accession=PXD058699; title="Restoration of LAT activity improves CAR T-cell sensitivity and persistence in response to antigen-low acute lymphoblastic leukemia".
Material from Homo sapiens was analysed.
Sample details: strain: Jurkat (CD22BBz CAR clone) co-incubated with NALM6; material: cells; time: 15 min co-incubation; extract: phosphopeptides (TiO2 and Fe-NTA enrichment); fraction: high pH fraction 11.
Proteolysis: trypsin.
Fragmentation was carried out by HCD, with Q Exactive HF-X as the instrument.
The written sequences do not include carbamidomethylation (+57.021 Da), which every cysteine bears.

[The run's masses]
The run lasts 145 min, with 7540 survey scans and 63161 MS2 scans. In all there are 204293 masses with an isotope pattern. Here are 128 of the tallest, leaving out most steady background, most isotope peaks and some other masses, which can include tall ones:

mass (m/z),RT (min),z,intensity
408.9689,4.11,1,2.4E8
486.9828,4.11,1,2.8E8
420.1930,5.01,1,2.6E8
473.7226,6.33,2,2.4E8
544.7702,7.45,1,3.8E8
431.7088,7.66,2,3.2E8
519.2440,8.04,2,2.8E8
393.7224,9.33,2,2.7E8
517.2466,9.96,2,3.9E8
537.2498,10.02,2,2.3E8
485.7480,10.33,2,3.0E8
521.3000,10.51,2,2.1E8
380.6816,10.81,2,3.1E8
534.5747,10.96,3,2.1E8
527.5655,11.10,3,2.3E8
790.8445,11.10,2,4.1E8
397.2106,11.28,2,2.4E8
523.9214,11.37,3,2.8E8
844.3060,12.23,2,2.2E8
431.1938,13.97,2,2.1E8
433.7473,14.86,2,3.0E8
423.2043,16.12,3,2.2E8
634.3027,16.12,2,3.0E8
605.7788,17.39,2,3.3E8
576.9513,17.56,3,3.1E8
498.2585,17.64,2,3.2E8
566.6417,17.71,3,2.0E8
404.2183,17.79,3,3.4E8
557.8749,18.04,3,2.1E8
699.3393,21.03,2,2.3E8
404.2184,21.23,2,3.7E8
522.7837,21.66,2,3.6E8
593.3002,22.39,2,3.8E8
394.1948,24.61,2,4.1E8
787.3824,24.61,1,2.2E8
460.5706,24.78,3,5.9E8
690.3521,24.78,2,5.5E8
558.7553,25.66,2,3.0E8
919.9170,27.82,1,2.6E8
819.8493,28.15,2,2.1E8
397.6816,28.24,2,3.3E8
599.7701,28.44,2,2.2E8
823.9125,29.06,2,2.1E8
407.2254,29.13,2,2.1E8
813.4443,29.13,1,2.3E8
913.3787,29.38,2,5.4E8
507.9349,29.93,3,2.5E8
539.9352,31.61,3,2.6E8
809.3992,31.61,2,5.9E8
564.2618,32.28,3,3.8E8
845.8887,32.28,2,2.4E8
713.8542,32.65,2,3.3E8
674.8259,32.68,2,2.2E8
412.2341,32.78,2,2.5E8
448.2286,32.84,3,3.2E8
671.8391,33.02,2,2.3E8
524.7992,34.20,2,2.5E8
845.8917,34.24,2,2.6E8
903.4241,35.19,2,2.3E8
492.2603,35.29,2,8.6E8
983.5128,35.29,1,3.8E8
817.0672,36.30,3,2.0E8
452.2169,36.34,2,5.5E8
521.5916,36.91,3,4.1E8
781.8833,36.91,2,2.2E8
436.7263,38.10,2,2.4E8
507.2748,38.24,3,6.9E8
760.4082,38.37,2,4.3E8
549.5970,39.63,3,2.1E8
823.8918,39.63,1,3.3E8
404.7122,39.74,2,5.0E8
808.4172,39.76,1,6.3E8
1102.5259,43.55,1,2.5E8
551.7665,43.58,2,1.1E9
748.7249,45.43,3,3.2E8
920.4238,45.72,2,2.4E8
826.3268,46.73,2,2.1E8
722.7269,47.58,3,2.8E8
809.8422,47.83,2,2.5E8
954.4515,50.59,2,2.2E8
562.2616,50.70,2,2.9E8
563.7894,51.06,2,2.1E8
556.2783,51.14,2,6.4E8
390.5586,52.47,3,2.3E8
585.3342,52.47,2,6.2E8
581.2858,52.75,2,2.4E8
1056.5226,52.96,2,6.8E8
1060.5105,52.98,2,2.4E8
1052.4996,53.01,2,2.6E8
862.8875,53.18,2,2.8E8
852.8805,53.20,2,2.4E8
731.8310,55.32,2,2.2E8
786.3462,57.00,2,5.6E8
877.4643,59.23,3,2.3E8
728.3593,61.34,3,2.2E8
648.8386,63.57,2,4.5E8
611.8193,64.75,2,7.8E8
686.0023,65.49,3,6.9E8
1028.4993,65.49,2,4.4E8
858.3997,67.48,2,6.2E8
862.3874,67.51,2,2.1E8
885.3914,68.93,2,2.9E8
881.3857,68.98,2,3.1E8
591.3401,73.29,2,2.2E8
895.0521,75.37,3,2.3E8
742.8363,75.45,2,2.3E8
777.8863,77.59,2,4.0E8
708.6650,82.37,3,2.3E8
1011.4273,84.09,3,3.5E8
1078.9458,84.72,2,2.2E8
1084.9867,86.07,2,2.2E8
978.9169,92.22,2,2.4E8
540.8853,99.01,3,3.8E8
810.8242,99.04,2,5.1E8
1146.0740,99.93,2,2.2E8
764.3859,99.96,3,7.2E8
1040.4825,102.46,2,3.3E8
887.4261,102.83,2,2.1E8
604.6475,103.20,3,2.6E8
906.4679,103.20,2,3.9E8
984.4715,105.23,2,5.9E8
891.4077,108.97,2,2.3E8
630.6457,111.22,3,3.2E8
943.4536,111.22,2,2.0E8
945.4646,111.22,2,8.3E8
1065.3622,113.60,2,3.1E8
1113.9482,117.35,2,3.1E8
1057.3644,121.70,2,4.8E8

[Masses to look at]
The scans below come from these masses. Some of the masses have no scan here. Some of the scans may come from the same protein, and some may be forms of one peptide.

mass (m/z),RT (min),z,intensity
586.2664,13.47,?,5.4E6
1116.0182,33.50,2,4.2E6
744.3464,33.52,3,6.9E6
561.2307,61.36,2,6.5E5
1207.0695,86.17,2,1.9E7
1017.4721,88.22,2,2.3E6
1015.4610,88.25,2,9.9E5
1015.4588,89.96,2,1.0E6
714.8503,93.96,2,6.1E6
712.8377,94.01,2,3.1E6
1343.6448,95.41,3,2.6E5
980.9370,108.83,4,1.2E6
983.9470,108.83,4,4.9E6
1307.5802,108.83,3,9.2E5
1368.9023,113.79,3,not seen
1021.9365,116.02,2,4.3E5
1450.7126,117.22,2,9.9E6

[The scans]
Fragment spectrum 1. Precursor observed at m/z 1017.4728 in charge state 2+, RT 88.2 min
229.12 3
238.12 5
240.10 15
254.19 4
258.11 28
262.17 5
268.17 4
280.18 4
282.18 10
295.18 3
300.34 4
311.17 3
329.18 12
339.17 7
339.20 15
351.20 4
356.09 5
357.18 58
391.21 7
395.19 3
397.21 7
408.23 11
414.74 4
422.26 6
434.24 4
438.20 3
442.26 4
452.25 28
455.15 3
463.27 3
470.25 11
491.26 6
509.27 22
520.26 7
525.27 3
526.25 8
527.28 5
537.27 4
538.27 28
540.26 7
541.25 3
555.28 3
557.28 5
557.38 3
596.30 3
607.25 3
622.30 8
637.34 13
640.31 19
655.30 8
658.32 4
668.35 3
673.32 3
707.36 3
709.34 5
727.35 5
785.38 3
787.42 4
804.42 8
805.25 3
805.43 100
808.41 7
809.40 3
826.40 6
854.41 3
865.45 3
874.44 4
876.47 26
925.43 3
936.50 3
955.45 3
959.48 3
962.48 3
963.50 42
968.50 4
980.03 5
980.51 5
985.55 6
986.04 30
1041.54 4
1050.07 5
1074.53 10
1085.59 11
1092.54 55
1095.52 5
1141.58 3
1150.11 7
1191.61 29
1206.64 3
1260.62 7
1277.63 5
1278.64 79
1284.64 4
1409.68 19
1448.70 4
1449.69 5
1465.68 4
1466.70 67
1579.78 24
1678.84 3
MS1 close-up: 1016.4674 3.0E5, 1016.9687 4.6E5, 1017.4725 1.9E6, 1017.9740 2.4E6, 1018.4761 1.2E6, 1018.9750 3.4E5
Best match: TSS[Phospho]VLGMSVESAPAVEEEK[Label:2H(4)]
Chance of being right: 80%
Runners-up: TS[Phospho]SVLGMSVESAPAVEEEK[Label:2H(4)] (15%); T[Phospho]SSVLGMSVESAPAVEEEK[Label:2H(4)] (5%)
The doubt is over which residue is modified.
Explained peaks for the leading candidate: internal-VE at 229.12 | b3-H3PO4 at 258.11 | y2-H2O at 262.17 | internal-PAV at 268.17 | y2 at 280.18 | internal-APAV at 339.20 | b3 at 356.09 | b4-H3PO4 at 357.18 | y3-H2O at 391.21 | internal-PAVE at 397.21 | b4 at 455.15 | y4-H2O at 520.26 | internal-PAVEE at 526.25 | b6-H3PO4 at 527.28 | y4 at 538.27 | y11(2+) at 596.30 | b6-H2O at 607.25 | y5 at 637.34 | internal-PAVEEE at 655.30 | b7-H3PO4 at 658.32 | y7-H2O at 787.42 | y7 at 805.43 | y17-H3PO4(2+) at 874.44 | y8 at 876.47 | y9 at 963.50 | y10-H2O at 1074.53 | y10 at 1092.54 | y11 at 1191.61 | y12-H2O at 1260.62 | y12 at 1278.64 | y13 at 1409.68 | y14-H2O at 1448.70 | y14-NH3 at 1449.69 | y14 at 1466.70 | y15 at 1579.78 | y16 at 1678.84

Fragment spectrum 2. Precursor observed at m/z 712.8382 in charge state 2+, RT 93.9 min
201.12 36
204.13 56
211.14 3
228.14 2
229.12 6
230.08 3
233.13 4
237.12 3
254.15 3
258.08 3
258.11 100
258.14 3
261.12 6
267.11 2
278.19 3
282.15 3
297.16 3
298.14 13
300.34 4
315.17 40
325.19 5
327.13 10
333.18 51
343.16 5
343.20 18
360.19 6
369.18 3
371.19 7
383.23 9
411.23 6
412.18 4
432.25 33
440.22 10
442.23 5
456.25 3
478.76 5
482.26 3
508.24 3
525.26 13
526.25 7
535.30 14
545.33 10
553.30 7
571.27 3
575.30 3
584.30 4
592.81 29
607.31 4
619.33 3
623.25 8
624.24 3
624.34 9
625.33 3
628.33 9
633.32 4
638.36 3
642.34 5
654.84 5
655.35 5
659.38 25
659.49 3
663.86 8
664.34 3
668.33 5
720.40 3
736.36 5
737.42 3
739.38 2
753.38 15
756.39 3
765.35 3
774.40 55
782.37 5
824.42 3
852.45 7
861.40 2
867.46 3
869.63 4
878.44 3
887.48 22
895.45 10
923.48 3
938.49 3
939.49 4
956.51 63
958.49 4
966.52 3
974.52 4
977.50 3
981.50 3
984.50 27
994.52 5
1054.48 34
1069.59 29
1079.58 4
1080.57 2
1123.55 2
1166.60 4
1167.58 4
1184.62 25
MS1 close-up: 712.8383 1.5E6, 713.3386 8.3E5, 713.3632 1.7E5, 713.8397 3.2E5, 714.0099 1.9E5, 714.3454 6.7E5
Best match: AADIS[Phospho]LDNLVEGK
Chance of being right: 99%
Explained peaks: internal-DI-CO at 201.12 | y2 at 204.13 | internal-NL at 228.14 | internal-DI at 229.12 | internal-DN at 230.08 | b3 at 258.11 | y3-H2O at 315.17 | y3 at 333.18 | internal-LDN at 343.16 | a4 at 343.20 | b4 at 371.19 | y4 at 432.25 | b5-H3PO4 at 440.22 | internal-DNLV at 442.23 | internal-LDNL at 456.25 | y9-H3PO4(2+) at 478.76 | y10-H3PO4(2+) at 535.30 | y5 at 545.33 | b6-H3PO4 at 553.30 | y11-H3PO4(2+) at 592.81 | y12-H3PO4(2+) at 628.33 | y6-NH3 at 642.34 | y6 at 659.38 | precursor-H3PO4(2+) at 663.86 | b7-H3PO4 at 668.33 | y7-H2O at 756.39 | y7 at 774.40 | b8-H3PO4 at 782.37 | y8 at 887.48 | b9-H3PO4 at 895.45 | y9-H3PO4 at 956.51 | b10-H3PO4 at 994.52 | y9 at 1054.48 | y10-H3PO4 at 1069.59 | y10 at 1167.58 | y11-H3PO4 at 1184.62

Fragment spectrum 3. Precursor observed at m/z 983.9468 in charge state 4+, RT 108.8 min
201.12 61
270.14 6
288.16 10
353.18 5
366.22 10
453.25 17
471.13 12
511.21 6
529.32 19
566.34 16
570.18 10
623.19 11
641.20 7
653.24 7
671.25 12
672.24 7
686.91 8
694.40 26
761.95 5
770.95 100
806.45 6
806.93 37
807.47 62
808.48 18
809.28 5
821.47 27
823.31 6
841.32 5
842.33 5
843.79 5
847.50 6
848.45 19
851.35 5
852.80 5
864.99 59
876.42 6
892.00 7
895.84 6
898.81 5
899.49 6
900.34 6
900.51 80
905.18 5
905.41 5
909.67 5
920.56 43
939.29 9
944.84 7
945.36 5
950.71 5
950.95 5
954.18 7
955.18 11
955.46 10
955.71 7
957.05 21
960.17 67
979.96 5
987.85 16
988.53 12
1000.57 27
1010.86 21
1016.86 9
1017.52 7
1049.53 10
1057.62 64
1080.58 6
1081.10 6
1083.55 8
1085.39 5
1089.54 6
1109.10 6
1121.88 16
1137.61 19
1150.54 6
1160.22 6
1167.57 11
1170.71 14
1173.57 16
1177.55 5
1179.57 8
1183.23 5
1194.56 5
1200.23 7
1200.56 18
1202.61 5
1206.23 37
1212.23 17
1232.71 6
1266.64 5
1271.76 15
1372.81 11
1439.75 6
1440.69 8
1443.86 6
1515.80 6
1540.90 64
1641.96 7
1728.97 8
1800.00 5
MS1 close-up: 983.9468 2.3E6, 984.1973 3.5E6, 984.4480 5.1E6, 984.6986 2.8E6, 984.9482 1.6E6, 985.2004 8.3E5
Best match: TVSS[Phospho]DGCST[Phospho]PSR[Label:13C(6)]EEGGCSLASTPATTLHLLQLSGQR[Label:13C(6)]
Chance of being right: 40%
Runners-up: TVSSDGCS[Phospho]T[Phospho]PSR[Label:13C(6)]EEGGCSLASTPATTLHLLQLSGQR[Label:13C(6)] (20%); TVSS[Phospho]DGCS[Phospho]TPSR[Label:13C(6)]EEGGCSLASTPATTLHLLQLSGQR[Label:13C(6)] (15%); TVS[Phospho]SDGCST[Phospho]PSR[Label:13C(6)]EEGGCSLASTPATTLHLLQLSGQR[Label:13C(6)] (5%)
The doubt is over which residue is modified.
Explained peaks for the leading candidate: b2 at 201.12 | b3-H2O at 270.14 | b3 at 288.16 | y3 at 366.22 | y4 at 453.25 | y9(2+) at 529.32 | y5 at 566.34 | b5 at 570.18 | y12(2+) at 686.91 | y6 at 694.40 | y14-H2O(2+) at 761.95 | y14(2+) at 770.95 | y15(2+) at 821.47 | y16(2+) at 864.99 | y17-NH3(2+) at 892.00 | y25(3+) at 898.81 | y17(2+) at 900.51 | y8 at 920.56 | y18(2+) at 957.05 | y27(3+) at 960.17 | y19(2+) at 1000.57 | b18(2+) at 1010.86 | y29(3+) at 1049.53 | y9 at 1057.62 | y20(2+) at 1080.58 | y21(2+) at 1109.10 | y31(3+) at 1121.88 | y22(2+) at 1137.61 | y32(3+) at 1160.22 | y10 at 1170.71 | y24(2+) at 1266.64 | y11 at 1271.76 | y12 at 1372.81 | y27(2+) at 1439.75 | y14 at 1540.90 | y15 at 1641.96 | y16 at 1728.97 | y17 at 1800.00

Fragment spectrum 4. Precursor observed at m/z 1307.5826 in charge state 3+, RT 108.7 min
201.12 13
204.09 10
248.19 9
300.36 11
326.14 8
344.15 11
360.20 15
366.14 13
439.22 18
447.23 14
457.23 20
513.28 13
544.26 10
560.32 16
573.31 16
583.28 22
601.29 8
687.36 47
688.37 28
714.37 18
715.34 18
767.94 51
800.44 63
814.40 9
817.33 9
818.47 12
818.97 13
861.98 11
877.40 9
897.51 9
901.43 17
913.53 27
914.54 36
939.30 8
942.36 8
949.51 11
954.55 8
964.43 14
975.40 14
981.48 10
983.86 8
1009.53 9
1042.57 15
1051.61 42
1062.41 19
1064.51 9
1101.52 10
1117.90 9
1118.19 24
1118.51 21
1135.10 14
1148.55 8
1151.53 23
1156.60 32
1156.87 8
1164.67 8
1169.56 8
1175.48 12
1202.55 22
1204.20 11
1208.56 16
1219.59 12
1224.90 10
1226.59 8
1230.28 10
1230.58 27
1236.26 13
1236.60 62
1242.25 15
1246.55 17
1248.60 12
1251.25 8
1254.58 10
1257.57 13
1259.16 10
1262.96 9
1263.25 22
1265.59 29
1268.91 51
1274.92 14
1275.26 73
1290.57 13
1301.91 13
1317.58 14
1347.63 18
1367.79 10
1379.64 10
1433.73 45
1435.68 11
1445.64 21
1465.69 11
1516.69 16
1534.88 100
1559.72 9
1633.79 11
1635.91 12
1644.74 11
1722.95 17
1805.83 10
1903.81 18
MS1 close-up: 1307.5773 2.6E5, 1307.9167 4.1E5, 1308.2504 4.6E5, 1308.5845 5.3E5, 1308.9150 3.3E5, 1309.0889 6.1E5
Best match: TVSS[Phospho]DGCST[Phospho]PSREEGGCSLASTPATTLHLLQLSGQR
Chance of being right: 25%
Runners-up: TVS[Phospho]SDGCST[Phospho]PSREEGGCSLASTPATTLHLLQLSGQR (20%); TVS[Phospho]S[Phospho]DGCSTPSREEGGCSLASTPATTLHLLQLSGQR (10%); TVSS[Phospho]DGCS[Phospho]TPSREEGGCSLASTPATTLHLLQLSGQR (10%)
The doubt is over which residue is modified.
Explained peaks for the leading candidate: b2 at 201.12 | y3 at 360.20 | y4 at 447.23 | y5 at 560.32 | y6 at 688.37 | y14(2+) at 767.94 | y15(2+) at 818.47 | y15(2+) isotope at 818.97 | y16(2+) at 861.98 | y17(2+) at 897.51 | y8 at 914.54 | y9 at 1051.61 | y10 at 1164.67 | precursor-H3PO4(3+) at 1274.92 | precursor-NH3(3+) at 1301.91 | y27(2+) at 1433.73 | y14 at 1534.88 | y15 at 1635.91 | y16 at 1722.95

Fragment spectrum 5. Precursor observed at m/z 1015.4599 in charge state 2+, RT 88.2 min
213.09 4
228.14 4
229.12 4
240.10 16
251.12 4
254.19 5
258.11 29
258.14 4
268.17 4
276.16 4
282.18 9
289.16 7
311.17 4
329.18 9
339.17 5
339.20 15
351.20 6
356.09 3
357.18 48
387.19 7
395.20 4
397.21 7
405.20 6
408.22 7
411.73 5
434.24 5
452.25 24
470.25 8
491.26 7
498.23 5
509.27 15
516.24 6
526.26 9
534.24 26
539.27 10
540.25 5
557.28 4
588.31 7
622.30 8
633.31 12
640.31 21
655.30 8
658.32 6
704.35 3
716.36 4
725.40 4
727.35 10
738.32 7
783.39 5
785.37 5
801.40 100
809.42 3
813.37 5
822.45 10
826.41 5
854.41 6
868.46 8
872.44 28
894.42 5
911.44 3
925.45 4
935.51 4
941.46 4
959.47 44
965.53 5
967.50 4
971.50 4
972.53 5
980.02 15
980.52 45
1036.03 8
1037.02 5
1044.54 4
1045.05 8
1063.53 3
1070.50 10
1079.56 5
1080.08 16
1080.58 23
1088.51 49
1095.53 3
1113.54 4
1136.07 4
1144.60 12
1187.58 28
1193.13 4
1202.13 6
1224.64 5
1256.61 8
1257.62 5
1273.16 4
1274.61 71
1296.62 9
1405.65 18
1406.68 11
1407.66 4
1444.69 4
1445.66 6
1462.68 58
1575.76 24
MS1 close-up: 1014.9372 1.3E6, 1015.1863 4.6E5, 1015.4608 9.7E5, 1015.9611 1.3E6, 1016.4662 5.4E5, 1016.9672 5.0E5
Best match: TSS[Phospho]VLGMSVESAPAVEEEK
Chance of being right: 55%
Runners-up: TS[Phospho]SVLGMSVESAPAVEEEK (25%); T[Phospho]SSVLGMSVESAPAVEEEK (20%)
The doubt is over which residue is modified.
Explained peaks for the leading candidate: internal-VE at 229.12 | b3-H3PO4 at 258.11 | y2-H2O at 258.14 | internal-PAV at 268.17 | y2 at 276.16 | internal-APAV at 339.20 | b3 at 356.09 | b4-H3PO4 at 357.18 | y3-H2O at 387.19 | internal-PAVE at 397.21 | y3 at 405.20 | y4-H2O at 516.24 | internal-PAVEE at 526.26 | y4 at 534.24 | y5 at 633.31 | internal-PAVEEE at 655.30 | b7-H3PO4 at 658.32 | y6 at 704.35 | y7-H2O at 783.39 | y7 at 801.40 | y8-H2O at 854.41 | y8 at 872.44 | y9-H2O at 941.46 | y9 at 959.47 | y10-H2O at 1070.50 | y10 at 1088.51 | y11 at 1187.58 | y12-H2O at 1256.61 | y12 at 1274.61 | y13 at 1405.65 | y14-NH3 at 1445.66 | y14 at 1462.68 | y15 at 1575.76

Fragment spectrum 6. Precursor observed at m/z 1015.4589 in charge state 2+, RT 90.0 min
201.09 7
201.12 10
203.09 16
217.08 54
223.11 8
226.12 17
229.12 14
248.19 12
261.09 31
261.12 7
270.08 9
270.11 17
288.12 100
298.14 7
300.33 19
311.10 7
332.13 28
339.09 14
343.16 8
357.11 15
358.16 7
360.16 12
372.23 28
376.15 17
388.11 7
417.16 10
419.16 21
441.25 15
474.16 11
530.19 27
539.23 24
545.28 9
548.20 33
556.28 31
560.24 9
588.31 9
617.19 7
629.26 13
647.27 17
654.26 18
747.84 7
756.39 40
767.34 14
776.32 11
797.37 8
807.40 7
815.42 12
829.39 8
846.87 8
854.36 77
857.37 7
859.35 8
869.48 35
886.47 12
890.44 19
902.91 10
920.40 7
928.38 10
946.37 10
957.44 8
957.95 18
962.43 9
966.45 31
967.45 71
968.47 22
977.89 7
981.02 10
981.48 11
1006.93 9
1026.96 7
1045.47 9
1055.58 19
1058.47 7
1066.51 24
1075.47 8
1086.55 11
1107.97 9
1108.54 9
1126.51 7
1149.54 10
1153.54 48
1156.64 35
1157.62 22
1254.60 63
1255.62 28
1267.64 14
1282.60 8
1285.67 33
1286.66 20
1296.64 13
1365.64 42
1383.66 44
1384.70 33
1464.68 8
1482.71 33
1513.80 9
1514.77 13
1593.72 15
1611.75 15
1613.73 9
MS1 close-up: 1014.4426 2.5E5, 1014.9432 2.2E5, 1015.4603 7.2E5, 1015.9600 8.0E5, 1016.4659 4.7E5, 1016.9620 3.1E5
Best match: SEAMEVETSVISIDS[Phospho]PQK
Chance of being right: 99%
Explained peaks: internal-EA at 201.09 | internal-IS at 201.12 | internal-AM at 203.09 | b2 at 217.08 | internal-PQ at 226.12 | internal-EV at 229.12 | internal-ME at 261.09 | b3-H2O at 270.11 | b3 at 288.12 | internal-EAM at 332.13 | internal-EVE at 358.16 | internal-MEV at 360.16 | y3 at 372.23 | b4 at 419.16 | y4-H3PO4 at 441.25 | b5-H2O at 530.19 | y4 at 539.23 | b5 at 548.20 | y5-H3PO4 at 556.28 | b6-H2O at 629.26 | b6 at 647.27 | y5 at 654.26 | y7-H3PO4 at 756.39 | y6 at 767.34 | b7 at 776.32 | y14-H2O(2+) at 797.37 | y7 at 854.36 | b8-H2O at 859.35 | y8-H3PO4 at 869.48 | b9-H2O at 946.37 | y8 at 967.45 | b10-H2O at 1045.47 | y10-H3PO4 at 1055.58 | y10 at 1153.54 | y11 at 1254.60 | y12-H3PO4 at 1285.67 | y12-H2O at 1365.64 | y12 at 1383.66 | y13 at 1482.71 | y14-H3PO4 at 1513.80 | y14 at 1611.75

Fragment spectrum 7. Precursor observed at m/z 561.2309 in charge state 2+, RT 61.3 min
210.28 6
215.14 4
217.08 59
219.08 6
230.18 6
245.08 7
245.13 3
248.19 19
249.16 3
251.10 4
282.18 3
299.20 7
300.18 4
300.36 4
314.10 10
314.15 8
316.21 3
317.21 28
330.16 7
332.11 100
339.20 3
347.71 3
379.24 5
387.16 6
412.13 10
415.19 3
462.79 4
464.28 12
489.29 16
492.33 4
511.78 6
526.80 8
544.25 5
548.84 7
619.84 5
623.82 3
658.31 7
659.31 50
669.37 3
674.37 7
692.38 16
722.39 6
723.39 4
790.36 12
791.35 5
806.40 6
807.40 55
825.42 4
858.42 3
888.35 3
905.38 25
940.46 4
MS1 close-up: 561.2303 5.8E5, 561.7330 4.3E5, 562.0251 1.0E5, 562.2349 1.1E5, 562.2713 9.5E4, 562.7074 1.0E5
Best match: SEDMPFS[Phospho]PK[Label:2H(4)]
Chance of being right: 99%
Explained peaks: b2 at 217.08 | y2-H2O at 230.18 | internal-ED at 245.08 | internal-PF at 245.13 | y2 at 248.19 | b3-H2O at 314.10 | y3-H3PO4 at 317.21 | y5(2+) at 330.16 | b3 at 332.11 | internal-PFS[Phospho] at 412.13 | y3 at 415.19 | y4-H3PO4 at 464.28 | y4-H2O at 544.25 | y5 at 659.31 | y6-H3PO4 at 692.38 | y7-H3PO4 at 807.40 | y7-NH3 at 888.35 | y7 at 905.38

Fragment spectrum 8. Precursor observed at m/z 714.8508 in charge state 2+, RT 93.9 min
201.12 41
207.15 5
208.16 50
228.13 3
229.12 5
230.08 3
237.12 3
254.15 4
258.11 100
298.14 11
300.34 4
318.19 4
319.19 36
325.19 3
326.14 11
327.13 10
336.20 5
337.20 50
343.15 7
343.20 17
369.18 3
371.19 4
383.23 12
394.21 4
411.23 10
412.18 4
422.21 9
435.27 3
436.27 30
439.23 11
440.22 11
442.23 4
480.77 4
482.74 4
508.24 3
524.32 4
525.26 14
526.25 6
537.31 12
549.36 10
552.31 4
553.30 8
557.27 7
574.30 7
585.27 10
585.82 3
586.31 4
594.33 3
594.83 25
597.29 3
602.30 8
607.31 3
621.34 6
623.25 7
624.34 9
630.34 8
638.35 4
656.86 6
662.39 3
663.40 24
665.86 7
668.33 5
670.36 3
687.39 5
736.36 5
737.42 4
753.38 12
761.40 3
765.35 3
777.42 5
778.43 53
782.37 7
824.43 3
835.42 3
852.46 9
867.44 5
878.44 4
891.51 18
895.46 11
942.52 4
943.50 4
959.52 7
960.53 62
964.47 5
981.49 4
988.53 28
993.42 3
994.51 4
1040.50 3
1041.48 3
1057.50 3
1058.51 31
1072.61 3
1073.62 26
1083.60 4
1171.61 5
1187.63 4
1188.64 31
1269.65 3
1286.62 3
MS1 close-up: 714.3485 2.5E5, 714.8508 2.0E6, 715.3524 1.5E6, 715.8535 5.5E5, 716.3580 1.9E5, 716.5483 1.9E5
Against scan 2, this peptide measures about 4.03 Da heavier. The peaks in common include that scan's b3 and b4. Shifted by that mass: that scan's y2 to 208.16, y3 to 337.20, y4 to 436.27, y5 to 549.36, y6 to 663.40.
Best match: AADIS[Phospho]LDNLVEGK[Label:2H(4)]
Chance of being right: 99%
Explained peaks: internal-DI-CO at 201.12 | y2 at 208.16 | internal-NL at 228.13 | internal-DI at 229.12 | internal-DN at 230.08 | b3 at 258.11 | y3-H2O at 319.19 | y3 at 337.20 | b4 at 371.19 | y4 at 436.27 | b5-H3PO4 at 440.22 | internal-DNLV at 442.23 | y9-H3PO4(2+) at 480.77 | y10-H3PO4(2+) at 537.31 | y5 at 549.36 | b6-H3PO4 at 553.30 | y11-H3PO4(2+) at 594.83 | y12-H3PO4(2+) at 630.34 | y6 at 663.40 | precursor-H3PO4(2+) at 665.86 | b7-H3PO4 at 668.33 | y7-NH3 at 761.40 | y7 at 778.43 | b8-H3PO4 at 782.37 | y8 at 891.51 | b9-H3PO4 at 895.46 | y9-H3PO4 at 960.53 | b9 at 993.42 | y9-H2O at 1040.50 | y9-NH3 at 1041.48 | y9 at 1058.51 | y10-H3PO4 at 1073.62 | y11-H3PO4 at 1188.64 | y11 at 1286.62

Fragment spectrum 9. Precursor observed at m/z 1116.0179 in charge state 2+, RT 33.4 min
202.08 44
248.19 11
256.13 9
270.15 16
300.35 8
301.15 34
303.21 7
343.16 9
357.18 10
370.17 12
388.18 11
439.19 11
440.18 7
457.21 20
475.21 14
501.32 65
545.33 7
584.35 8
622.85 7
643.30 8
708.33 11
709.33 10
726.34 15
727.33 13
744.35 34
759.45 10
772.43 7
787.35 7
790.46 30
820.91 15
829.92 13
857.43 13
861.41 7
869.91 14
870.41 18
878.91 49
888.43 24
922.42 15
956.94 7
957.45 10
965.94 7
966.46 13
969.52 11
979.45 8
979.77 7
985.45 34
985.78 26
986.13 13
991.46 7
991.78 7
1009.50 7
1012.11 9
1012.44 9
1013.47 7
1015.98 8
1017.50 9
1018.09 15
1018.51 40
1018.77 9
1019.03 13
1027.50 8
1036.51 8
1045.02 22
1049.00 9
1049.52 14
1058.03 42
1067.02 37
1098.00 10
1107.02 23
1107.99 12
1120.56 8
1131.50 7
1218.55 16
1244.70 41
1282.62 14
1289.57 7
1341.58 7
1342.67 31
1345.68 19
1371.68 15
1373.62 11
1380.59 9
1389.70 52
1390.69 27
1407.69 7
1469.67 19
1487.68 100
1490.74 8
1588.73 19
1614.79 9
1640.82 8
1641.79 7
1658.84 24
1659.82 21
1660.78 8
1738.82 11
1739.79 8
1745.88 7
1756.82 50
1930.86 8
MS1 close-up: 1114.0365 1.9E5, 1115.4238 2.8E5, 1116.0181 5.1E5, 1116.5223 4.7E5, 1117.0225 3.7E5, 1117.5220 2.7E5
Best match: SNVSSPATPTASSSSSTT[Phospho]PTRK
Chance of being right: 95%
Explained peaks: b2 at 202.08 | internal-SPA at 256.13 | internal-PAT at 270.15 | b3 at 301.15 | y2 at 303.21 | internal-SSPA at 343.16 | internal-SPAT at 357.18 | b4-H2O at 370.17 | b4 at 388.18 | b5-H2O at 457.21 | b5 at 475.21 | y4 at 501.32 | y5-H3PO4 at 584.35 | b7 at 643.30 | b8-H2O at 726.34 | b8-NH3 at 727.33 | b8 at 744.35 | y7-H3PO4 at 772.43 | y17-H3PO4(2+) at 829.92 | y17-H2O(2+) at 869.91 | y7 at 870.41 | y17(2+) at 878.91 | y18(2+) at 922.42 | y19-H2O(2+) at 956.94 | y8 at 957.45 | y19(2+) at 965.94 | precursor-H3PO4(2+) at 1067.02 | precursor-H2O(2+) at 1107.02 | y11-H3PO4 at 1120.56 | y10 at 1131.50 | y11 at 1218.55 | y12 at 1289.57 | y14-H3PO4 at 1389.70 | y14-H2O at 1469.67 | y14 at 1487.68 | y15-H3PO4 at 1490.74 | y15 at 1588.73 | y17-H3PO4 at 1658.84 | y17-H2O at 1738.82 | y17-NH3 at 1739.79 | y18-H3PO4 at 1745.88 | y17 at 1756.82 | y19 at 1930.86

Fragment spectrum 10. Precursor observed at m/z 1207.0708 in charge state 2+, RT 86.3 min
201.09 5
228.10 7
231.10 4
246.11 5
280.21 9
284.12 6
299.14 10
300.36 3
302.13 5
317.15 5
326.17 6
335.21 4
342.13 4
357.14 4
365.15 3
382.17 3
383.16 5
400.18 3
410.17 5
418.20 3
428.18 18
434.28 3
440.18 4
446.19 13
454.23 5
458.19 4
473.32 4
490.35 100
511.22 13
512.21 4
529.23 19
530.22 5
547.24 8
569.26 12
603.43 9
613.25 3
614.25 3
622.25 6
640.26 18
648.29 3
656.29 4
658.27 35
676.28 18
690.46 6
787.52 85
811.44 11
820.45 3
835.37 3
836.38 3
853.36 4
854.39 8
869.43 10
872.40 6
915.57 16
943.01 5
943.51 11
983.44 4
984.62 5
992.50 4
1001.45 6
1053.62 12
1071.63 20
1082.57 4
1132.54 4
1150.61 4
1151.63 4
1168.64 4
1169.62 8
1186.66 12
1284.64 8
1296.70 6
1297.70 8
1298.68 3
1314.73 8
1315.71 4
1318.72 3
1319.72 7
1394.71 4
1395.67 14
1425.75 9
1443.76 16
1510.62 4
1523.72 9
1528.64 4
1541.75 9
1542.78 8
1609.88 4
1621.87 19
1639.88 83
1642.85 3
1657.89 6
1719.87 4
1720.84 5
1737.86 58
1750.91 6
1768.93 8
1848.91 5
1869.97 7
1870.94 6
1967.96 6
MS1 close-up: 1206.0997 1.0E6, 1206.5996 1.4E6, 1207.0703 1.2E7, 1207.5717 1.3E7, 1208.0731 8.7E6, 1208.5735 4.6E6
Best match: SGTAETEPVEQDSS[Phospho]QPSLPLVR[Label:13C(6)]
Chance of being right: 85%
Runners-up: SGTAETEPVEQDS[Phospho]SQPSLPLVR[Label:13C(6)] (10%)
The doubt is over which residue is modified.
Explained peaks for the leading candidate: internal-AE at 201.09 | b3-H2O at 228.10 | internal-ET at 231.10 | b3 at 246.11 | y2 at 280.21 | internal-TAE-H2O at 284.12 | b4-H2O at 299.14 | internal-TAE at 302.13 | b4 at 317.15 | internal-EPV at 326.17 | a5 at 418.20 | b5-H2O at 428.18 | b5 at 446.19 | internal-PVEQ at 454.23 | y4-NH3 at 473.32 | y4 at 490.35 | b6-H2O at 529.23 | b6 at 547.24 | internal-PVEQD at 569.26 | y5 at 603.43 | a7 at 648.29 | internal-PVEQDS at 656.29 | b7-H2O at 658.27 | b7 at 676.28 | y6 at 690.46 | y7 at 787.52 | y15-H3PO4(2+) at 820.45 | b9-H2O at 854.39 | y15(2+) at 869.43 | b9 at 872.40 | y8 at 915.57 | b10-H2O at 983.44 | b10 at 1001.45 | y10-H3PO4 at 1071.63 | y9 at 1082.57 | y10 at 1169.62 | y11-H3PO4 at 1186.66 | y11 at 1284.64 | y12-H3PO4 at 1314.73 | y12-NH3 at 1395.67 | y13-H3PO4 at 1443.76 | y13-H2O at 1523.72 | b15-H3PO4 at 1528.64 | y15-H3PO4 at 1639.88 | y15-NH3 at 1720.84 | y15 at 1737.86 | y16-H3PO4 at 1768.93 | y16-H2O at 1848.91 | y17-H3PO4 at 1869.97 | y17 at 1967.96

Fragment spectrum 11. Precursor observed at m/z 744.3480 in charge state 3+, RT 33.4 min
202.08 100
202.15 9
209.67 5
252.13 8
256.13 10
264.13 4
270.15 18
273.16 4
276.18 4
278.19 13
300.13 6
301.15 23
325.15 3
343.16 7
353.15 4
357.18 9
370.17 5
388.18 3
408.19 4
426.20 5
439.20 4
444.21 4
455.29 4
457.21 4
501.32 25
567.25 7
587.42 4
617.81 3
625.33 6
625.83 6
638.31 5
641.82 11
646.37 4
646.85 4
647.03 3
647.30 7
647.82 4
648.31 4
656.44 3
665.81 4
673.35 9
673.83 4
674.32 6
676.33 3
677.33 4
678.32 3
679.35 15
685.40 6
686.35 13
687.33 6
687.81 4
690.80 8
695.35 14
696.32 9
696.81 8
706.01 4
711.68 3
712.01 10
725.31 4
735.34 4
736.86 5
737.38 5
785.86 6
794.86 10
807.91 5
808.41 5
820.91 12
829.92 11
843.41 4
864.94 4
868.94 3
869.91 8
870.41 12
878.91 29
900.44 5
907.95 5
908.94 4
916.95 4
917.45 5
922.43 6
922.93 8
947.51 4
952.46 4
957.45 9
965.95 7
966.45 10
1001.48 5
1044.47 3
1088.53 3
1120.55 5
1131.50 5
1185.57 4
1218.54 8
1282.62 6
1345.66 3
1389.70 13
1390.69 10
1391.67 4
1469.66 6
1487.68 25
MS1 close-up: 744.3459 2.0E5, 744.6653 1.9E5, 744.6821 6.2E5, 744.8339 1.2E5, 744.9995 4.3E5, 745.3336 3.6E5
Same neutral mass as scan 9, in a different charge state and at about the same time. Recurring here: that scan's y7, y8, y10, y11, y14, y17(2+), y18(2+) and y19(2+).
Best match: SNVSSPATPTASSSSSTT[Phospho]PTRK
Chance of being right: 75%
Runners-up: SNVSSPATPTASSSSST[Phospho]TPTRK (15%); SNVSSPATPTASSSSS[Phospho]TTPTRK (10%)
The doubt is over which residue is modified.
Explained peaks for the leading candidate: b2 at 202.08 | internal-PAT-H2O at 252.13 | internal-SPA at 256.13 | internal-PAT at 270.15 | a3 at 273.16 | b3 at 301.15 | internal-SSPA at 343.16 | internal-SPAT at 357.18 | b4-H2O at 370.17 | b4 at 388.18 | internal-PTASS at 444.21 | b5-H2O at 457.21 | y4 at 501.32 | y20(3+) at 677.33 | y6-H3PO4 at 685.40 | y14-H3PO4(2+) at 695.35 | y14-H2O(2+) at 735.34 | y15-H2O(2+) at 785.86 | y15(2+) at 794.86 | y17-H3PO4(2+) at 829.92 | y17-H2O(2+) at 869.91 | y7 at 870.41 | y17(2+) at 878.91 | y19-H3PO4(2+) at 916.95 | y19-H3PO4(2+) isotope at 917.45 | y18(2+) at 922.43 | y18(2+) isotope at 922.93 | y8 at 957.45 | y19(2+) at 965.95 | y19(2+) isotope at 966.45 | y9 at 1044.47 | y11-H3PO4 at 1120.55 | y10 at 1131.50 | y11 at 1218.54 | y14-H3PO4 at 1389.70 | y14-H2O at 1469.66 | y14 at 1487.68

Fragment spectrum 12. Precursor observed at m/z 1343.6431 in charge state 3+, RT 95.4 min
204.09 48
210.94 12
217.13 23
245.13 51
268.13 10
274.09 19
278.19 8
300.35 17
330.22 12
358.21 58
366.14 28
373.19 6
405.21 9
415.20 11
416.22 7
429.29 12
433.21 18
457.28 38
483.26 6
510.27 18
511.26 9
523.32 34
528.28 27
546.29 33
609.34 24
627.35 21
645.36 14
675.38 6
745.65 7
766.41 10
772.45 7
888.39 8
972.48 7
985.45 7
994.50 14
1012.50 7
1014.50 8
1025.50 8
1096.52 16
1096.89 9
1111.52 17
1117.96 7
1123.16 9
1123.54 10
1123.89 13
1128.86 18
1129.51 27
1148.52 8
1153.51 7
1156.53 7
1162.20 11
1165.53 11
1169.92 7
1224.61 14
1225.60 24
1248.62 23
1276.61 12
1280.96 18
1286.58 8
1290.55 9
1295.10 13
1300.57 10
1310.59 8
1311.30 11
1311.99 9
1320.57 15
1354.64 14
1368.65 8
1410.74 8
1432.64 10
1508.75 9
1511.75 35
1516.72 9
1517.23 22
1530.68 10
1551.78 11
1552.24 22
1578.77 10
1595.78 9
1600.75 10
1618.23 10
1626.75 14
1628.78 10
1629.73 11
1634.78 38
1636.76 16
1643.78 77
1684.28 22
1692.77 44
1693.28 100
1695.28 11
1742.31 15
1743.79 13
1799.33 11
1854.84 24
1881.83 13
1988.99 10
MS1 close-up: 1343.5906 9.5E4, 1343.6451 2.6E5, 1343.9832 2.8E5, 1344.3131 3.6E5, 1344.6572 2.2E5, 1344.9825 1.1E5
Best match: STPFIVPSS[Phospho]PTEQEGR[Label:13C(6)]QDK[Label:2H(4)]PMDTSVLSEEGGEPFQK[Label:2H(4)]
Chance of being right: 80%
Explained peaks: b3-H2O at 268.13 | internal-PFI at 358.21 | internal-PFQ at 373.19 | a4 at 405.21 | b4-H2O at 415.20 | b4 at 433.21 | internal-PFIV at 457.28 | y4 at 523.32 | b5-H2O at 528.28 | b5 at 546.29 | b6-H2O at 627.35 | b6 at 645.36 | y7 at 766.41 | y10 at 1111.52 | y11 at 1224.61 | b12-H3PO4 at 1225.60 | b26-H3PO4(2+) at 1410.74 | y27-NH3(2+) at 1508.75 | y14 at 1511.75 | y27(2+) at 1517.23 | y28(2+) at 1600.75 | y15 at 1626.75 | y30-H3PO4(2+) at 1643.78 | y30-NH3(2+) at 1684.28 | y30(2+) at 1692.77 | y31(2+) at 1742.31 | y17 at 1854.84

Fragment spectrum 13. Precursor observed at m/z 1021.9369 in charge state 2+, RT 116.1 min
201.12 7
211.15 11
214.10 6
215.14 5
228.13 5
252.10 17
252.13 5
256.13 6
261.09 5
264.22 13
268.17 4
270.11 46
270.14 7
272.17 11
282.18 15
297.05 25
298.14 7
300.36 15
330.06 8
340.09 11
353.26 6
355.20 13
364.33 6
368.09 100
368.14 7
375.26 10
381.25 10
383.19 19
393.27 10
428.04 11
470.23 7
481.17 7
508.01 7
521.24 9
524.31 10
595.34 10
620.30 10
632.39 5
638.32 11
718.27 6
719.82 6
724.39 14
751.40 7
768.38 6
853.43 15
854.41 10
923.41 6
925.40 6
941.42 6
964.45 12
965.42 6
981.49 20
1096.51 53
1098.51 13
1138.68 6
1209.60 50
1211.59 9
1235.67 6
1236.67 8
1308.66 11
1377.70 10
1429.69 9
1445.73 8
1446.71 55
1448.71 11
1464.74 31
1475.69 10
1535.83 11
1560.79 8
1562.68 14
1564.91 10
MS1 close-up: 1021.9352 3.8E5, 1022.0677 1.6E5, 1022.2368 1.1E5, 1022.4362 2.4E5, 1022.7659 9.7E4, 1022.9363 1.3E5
Best match: S[Phospho]EALSS[Phospho]VLDQEEAMEIK[Label:2H(4)]
Chance of being right: 98%
Explained peaks: internal-LS at 201.12 | internal-ME at 261.09 | y2 at 264.22 | b3-H3PO4 at 270.11 | b2 at 297.05 | a3 at 340.09 | b3 at 368.09 | y3-H2O at 375.26 | b4-H3PO4 at 383.19 | y3 at 393.27 | b5-H3PO4 at 470.23 | b4 at 481.17 | y4 at 524.31 | y5 at 595.34 | y6 at 724.39 | y7 at 853.43 | y8-NH3 at 964.45 | y8 at 981.49 | y9 at 1096.51 | y10 at 1209.60 | y11 at 1308.66 | y12-H3PO4 at 1377.70 | y13-H3PO4 at 1464.74 | y12 at 1475.69

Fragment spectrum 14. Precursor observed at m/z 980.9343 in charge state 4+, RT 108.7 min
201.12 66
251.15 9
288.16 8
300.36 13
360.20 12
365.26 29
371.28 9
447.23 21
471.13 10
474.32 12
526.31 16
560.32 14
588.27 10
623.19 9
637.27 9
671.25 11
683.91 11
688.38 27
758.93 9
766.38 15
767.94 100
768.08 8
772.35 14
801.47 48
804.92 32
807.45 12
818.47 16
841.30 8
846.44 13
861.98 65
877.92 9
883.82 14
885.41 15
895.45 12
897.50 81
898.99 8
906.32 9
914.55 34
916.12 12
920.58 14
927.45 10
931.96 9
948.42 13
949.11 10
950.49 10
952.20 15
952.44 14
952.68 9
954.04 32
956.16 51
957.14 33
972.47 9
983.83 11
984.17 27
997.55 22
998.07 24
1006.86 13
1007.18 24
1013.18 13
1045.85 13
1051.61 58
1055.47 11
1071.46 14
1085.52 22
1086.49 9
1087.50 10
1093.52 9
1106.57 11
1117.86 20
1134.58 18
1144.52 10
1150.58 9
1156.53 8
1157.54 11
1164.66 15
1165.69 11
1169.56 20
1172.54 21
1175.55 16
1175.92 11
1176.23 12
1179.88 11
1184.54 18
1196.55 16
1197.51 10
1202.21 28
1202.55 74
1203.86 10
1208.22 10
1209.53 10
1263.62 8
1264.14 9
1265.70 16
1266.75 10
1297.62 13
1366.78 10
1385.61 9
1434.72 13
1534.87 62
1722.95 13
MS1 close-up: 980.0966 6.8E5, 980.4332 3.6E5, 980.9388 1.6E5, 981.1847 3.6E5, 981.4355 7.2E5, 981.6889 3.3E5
Best match: TVSSDGCS[Phospho]T[Phospho]PSREEGGCSLASTPATTLHLLQLSGQR
Chance of being right: 25%
Runners-up: TVSS[Phospho]DGCST[Phospho]PSREEGGCSLASTPATTLHLLQLSGQR (25%); TVSSDGCST[Phospho]PS[Phospho]REEGGCSLASTPATTLHLLQLSGQR (15%); TVSS[Phospho]DGCS[Phospho]TPSREEGGCSLASTPATTLHLLQLSGQR (10%)
The doubt is over which residue is modified.
Explained peaks for the leading candidate: b2 at 201.12 | internal-LH at 251.15 | b3 at 288.16 | y3 at 360.20 | y4 at 447.23 | y9(2+) at 526.31 | y5 at 560.32 | y12(2+) at 683.91 | y6 at 688.38 | y14-H2O(2+) at 758.93 | y14(2+) at 767.94 | y7 at 801.47 | y15(2+) at 818.47 | y16(2+) at 861.98 | y17(2+) at 897.50 | y8 at 914.55 | y18(2+) at 954.04 | y27(3+) at 956.16 | y19(2+) at 997.55 | y9 at 1051.61 | y22(2+) at 1134.58 | y31(3+) at 1144.52 | y24(2+) at 1263.62 | y12 at 1366.78 | y14 at 1534.87 | y16 at 1722.95

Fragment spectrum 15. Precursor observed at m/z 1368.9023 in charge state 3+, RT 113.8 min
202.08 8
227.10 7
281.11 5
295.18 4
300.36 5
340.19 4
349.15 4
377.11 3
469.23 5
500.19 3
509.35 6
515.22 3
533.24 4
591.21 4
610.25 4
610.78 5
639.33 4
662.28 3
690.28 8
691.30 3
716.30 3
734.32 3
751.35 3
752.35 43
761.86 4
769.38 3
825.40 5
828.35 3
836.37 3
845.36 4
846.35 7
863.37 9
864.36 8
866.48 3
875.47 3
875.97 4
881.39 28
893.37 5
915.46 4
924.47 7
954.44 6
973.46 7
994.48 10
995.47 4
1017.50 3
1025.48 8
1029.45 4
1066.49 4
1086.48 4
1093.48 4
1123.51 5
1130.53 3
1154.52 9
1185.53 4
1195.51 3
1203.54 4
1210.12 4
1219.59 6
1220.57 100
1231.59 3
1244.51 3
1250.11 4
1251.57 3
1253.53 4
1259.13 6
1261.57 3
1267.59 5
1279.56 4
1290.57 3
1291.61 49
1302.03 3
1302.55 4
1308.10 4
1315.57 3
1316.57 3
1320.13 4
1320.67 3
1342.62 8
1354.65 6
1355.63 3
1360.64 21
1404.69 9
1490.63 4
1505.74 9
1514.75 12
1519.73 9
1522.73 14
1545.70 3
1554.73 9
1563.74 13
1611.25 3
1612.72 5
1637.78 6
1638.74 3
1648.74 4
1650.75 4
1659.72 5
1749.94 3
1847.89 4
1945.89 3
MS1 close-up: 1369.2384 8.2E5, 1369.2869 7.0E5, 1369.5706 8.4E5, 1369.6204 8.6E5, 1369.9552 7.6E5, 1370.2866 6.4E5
Best match: VDVSCEPLEGVEK[Label:2H(4)]CS[Phospho]DSQS[Phospho]WEDIAPEIEPCAENR[Label:13C(6)]
Chance of being right: 30%
Runners-up: VDVSCEPLEGVEK[Label:2H(4)]CS[Phospho]DS[Phospho]QSWEDIAPEIEPCAENR[Label:13C(6)] (30%); VDVSCEPLEGVEK[Label:2H(4)]CSDS[Phospho]QS[Phospho]WEDIAPEIEPCAENR[Label:13C(6)] (30%)
The doubt is over which residue is modified.
Explained peaks for the leading candidate: internal-EP at 227.10 | y2 at 295.18 | internal-EPL at 340.19 | internal-SCE at 377.11 | internal-EPLE at 469.23 | y10(2+) at 610.78 | a6 at 662.28 | b6 at 690.28 | y13-H2O(2+) at 751.35 | y6 at 752.35 | y7-H2O at 863.37 | y7-NH3 at 864.36 | y7 at 881.39 | y8 at 994.48 | b9 at 1029.45 | b10 at 1086.48 | y9 at 1123.51 | b11 at 1185.53 | y10-NH3 at 1203.54 | y10 at 1220.57 | b21-H3PO4(2+) at 1244.51 | y11 at 1291.61 | b22-H3PO4(2+) at 1302.03 | y12 at 1404.69 | y13 at 1519.73 | y14 at 1648.74 | y27(2+) at 1659.72

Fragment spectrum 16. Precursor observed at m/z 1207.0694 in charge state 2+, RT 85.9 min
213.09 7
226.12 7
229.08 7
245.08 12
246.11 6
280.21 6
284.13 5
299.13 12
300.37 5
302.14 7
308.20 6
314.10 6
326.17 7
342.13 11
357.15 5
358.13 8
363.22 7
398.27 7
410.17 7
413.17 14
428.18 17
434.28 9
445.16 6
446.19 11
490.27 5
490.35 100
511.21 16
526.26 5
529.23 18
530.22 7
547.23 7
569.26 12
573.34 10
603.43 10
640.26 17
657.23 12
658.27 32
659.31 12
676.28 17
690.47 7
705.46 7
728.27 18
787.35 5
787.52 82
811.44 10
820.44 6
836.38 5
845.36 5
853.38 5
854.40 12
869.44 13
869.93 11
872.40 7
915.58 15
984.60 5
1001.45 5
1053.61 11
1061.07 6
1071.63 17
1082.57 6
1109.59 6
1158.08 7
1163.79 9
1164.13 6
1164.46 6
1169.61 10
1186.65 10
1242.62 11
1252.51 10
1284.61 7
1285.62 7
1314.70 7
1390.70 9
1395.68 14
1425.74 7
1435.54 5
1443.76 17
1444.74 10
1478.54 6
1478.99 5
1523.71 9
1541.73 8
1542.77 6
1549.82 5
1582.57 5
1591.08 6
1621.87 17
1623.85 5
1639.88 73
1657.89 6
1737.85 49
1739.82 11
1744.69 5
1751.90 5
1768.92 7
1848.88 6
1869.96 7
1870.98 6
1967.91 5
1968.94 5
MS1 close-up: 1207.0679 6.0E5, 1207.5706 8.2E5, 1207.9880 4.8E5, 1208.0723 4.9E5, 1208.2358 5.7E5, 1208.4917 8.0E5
Same precursor as scan 10 and at about the same time. Shared peaks include that scan's y6, y7, y8, y9, y10, y11, y15 and y15(2+).
Best match: SGTAETEPVEQDSS[Phospho]QPSLPLVR[Label:13C(6)]
Chance of being right: 95%
Runners-up: SGTAETEPVEQDS[Phospho]SQPSLPLVR[Label:13C(6)] (5%)
The doubt is over which residue is modified.
Explained peaks for the leading candidate: internal-QP at 226.12 | b3 at 246.11 | y2 at 280.21 | internal-TAE-H2O at 284.13 | b4-H2O at 299.13 | internal-TAE at 302.14 | internal-EPV at 326.17 | b5-H2O at 428.18 | b5 at 446.19 | y4 at 490.35 | b6-H2O at 529.23 | b6 at 547.23 | y5 at 603.43 | b7-H2O at 658.27 | b7 at 676.28 | y6 at 690.47 | y7 at 787.52 | y15-H3PO4(2+) at 820.44 | b9-H2O at 854.40 | y15(2+) at 869.44 | b9 at 872.40 | y8 at 915.58 | y9-H3PO4 at 984.60 | b10 at 1001.45 | y10-H3PO4 at 1071.63 | y9 at 1082.57 | precursor-H3PO4(2+) at 1158.08 | y10 at 1169.61 | y11-H3PO4 at 1186.65 | y11 at 1284.61 | y11 isotope at 1285.62 | y12-H3PO4 at 1314.70 | y12-NH3 at 1395.68 | y13-H3PO4 at 1443.76 | y13-H2O at 1523.71 | y13 at 1541.73 | y15-H3PO4 at 1639.88 | y15 at 1737.85 | y16-H3PO4 at 1768.92 | y16-H2O at 1848.88 | y17-H3PO4 at 1869.96 | y17 at 1967.91

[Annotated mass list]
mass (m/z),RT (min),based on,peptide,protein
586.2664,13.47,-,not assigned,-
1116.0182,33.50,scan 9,SNVSSPATPTASSSSSTT[Phospho]PTRK,TP53BP1
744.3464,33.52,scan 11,SNVSSPATPTASSSSSTT[Phospho]PTRK (site uncertain),TP53BP1
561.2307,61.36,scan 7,SEDMPFS[Phospho]PK[Label:2H(4)],TP53BP1
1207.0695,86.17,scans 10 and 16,SGTAETEPVEQDSS[Phospho]QPSLPLVR[Label:13C(6)] (site uncertain),TP53BP1
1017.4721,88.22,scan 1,TSS[Phospho]VLGMSVESAPAVEEEK[Label:2H(4)] (site uncertain),TP53BP1
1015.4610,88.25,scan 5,TSS[Phospho]VLGMSVESAPAVEEEK (site uncertain),TP53BP1
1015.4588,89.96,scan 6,SEAMEVETSVISIDS[Phospho]PQK,TP53BP1
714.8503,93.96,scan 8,AADIS[Phospho]LDNLVEGK[Label:2H(4)],TP53BP1
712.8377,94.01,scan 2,AADIS[Phospho]LDNLVEGK,TP53BP1
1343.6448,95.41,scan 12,STPFIVPSS[Phospho]PTEQEGR[Label:13C(6)]QDK[Label:2H(4)]PMDTSVLSEEGGEPFQK[Label:2H(4)] (uncertain),"TP53BP1, if the peptide is right"
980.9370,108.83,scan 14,TVSSDGCS[Phospho]T[Phospho]PSREEGGCSLASTPATTLHLLQLSGQR (only a guess),"TP53BP1, if the peptide is right"
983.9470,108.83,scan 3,TVSS[Phospho]DGCST[Phospho]PSR[Label:13C(6)]EEGGCSLASTPATTLHLLQLSGQR[Label:13C(6)] (site uncertain),TP53BP1
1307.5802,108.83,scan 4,TVSS[Phospho]DGCST[Phospho]PSREEGGCSLASTPATTLHLLQLSGQR (only a guess),"TP53BP1, if the peptide is right"
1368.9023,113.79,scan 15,VDVSCEPLEGVEK[Label:2H(4)]CS[Phospho]DSQS[Phospho]WEDIAPEIEPCAENR[Label:13C(6)] (site uncertain),TP53BP1
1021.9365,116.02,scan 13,S[Phospho]EALSS[Phospho]VLDQEEAMEIK[Label:2H(4)],TP53BP1
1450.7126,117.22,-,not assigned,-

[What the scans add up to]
- Scans 1, 2, 3, 5, 6, 7, 8, 9, 10, 11, 13, 15 and 16: 9 peptides of TP53-binding protein 1 (TP53BP1, Q12888). These scans cover residues 117-135, 259-267, 313-348, 635-651, 713-730, 768-801, 818-839, 1614-1626 and 1631-1652 of its 1972 residues. Scans 4, 12 and 14 may belong here too.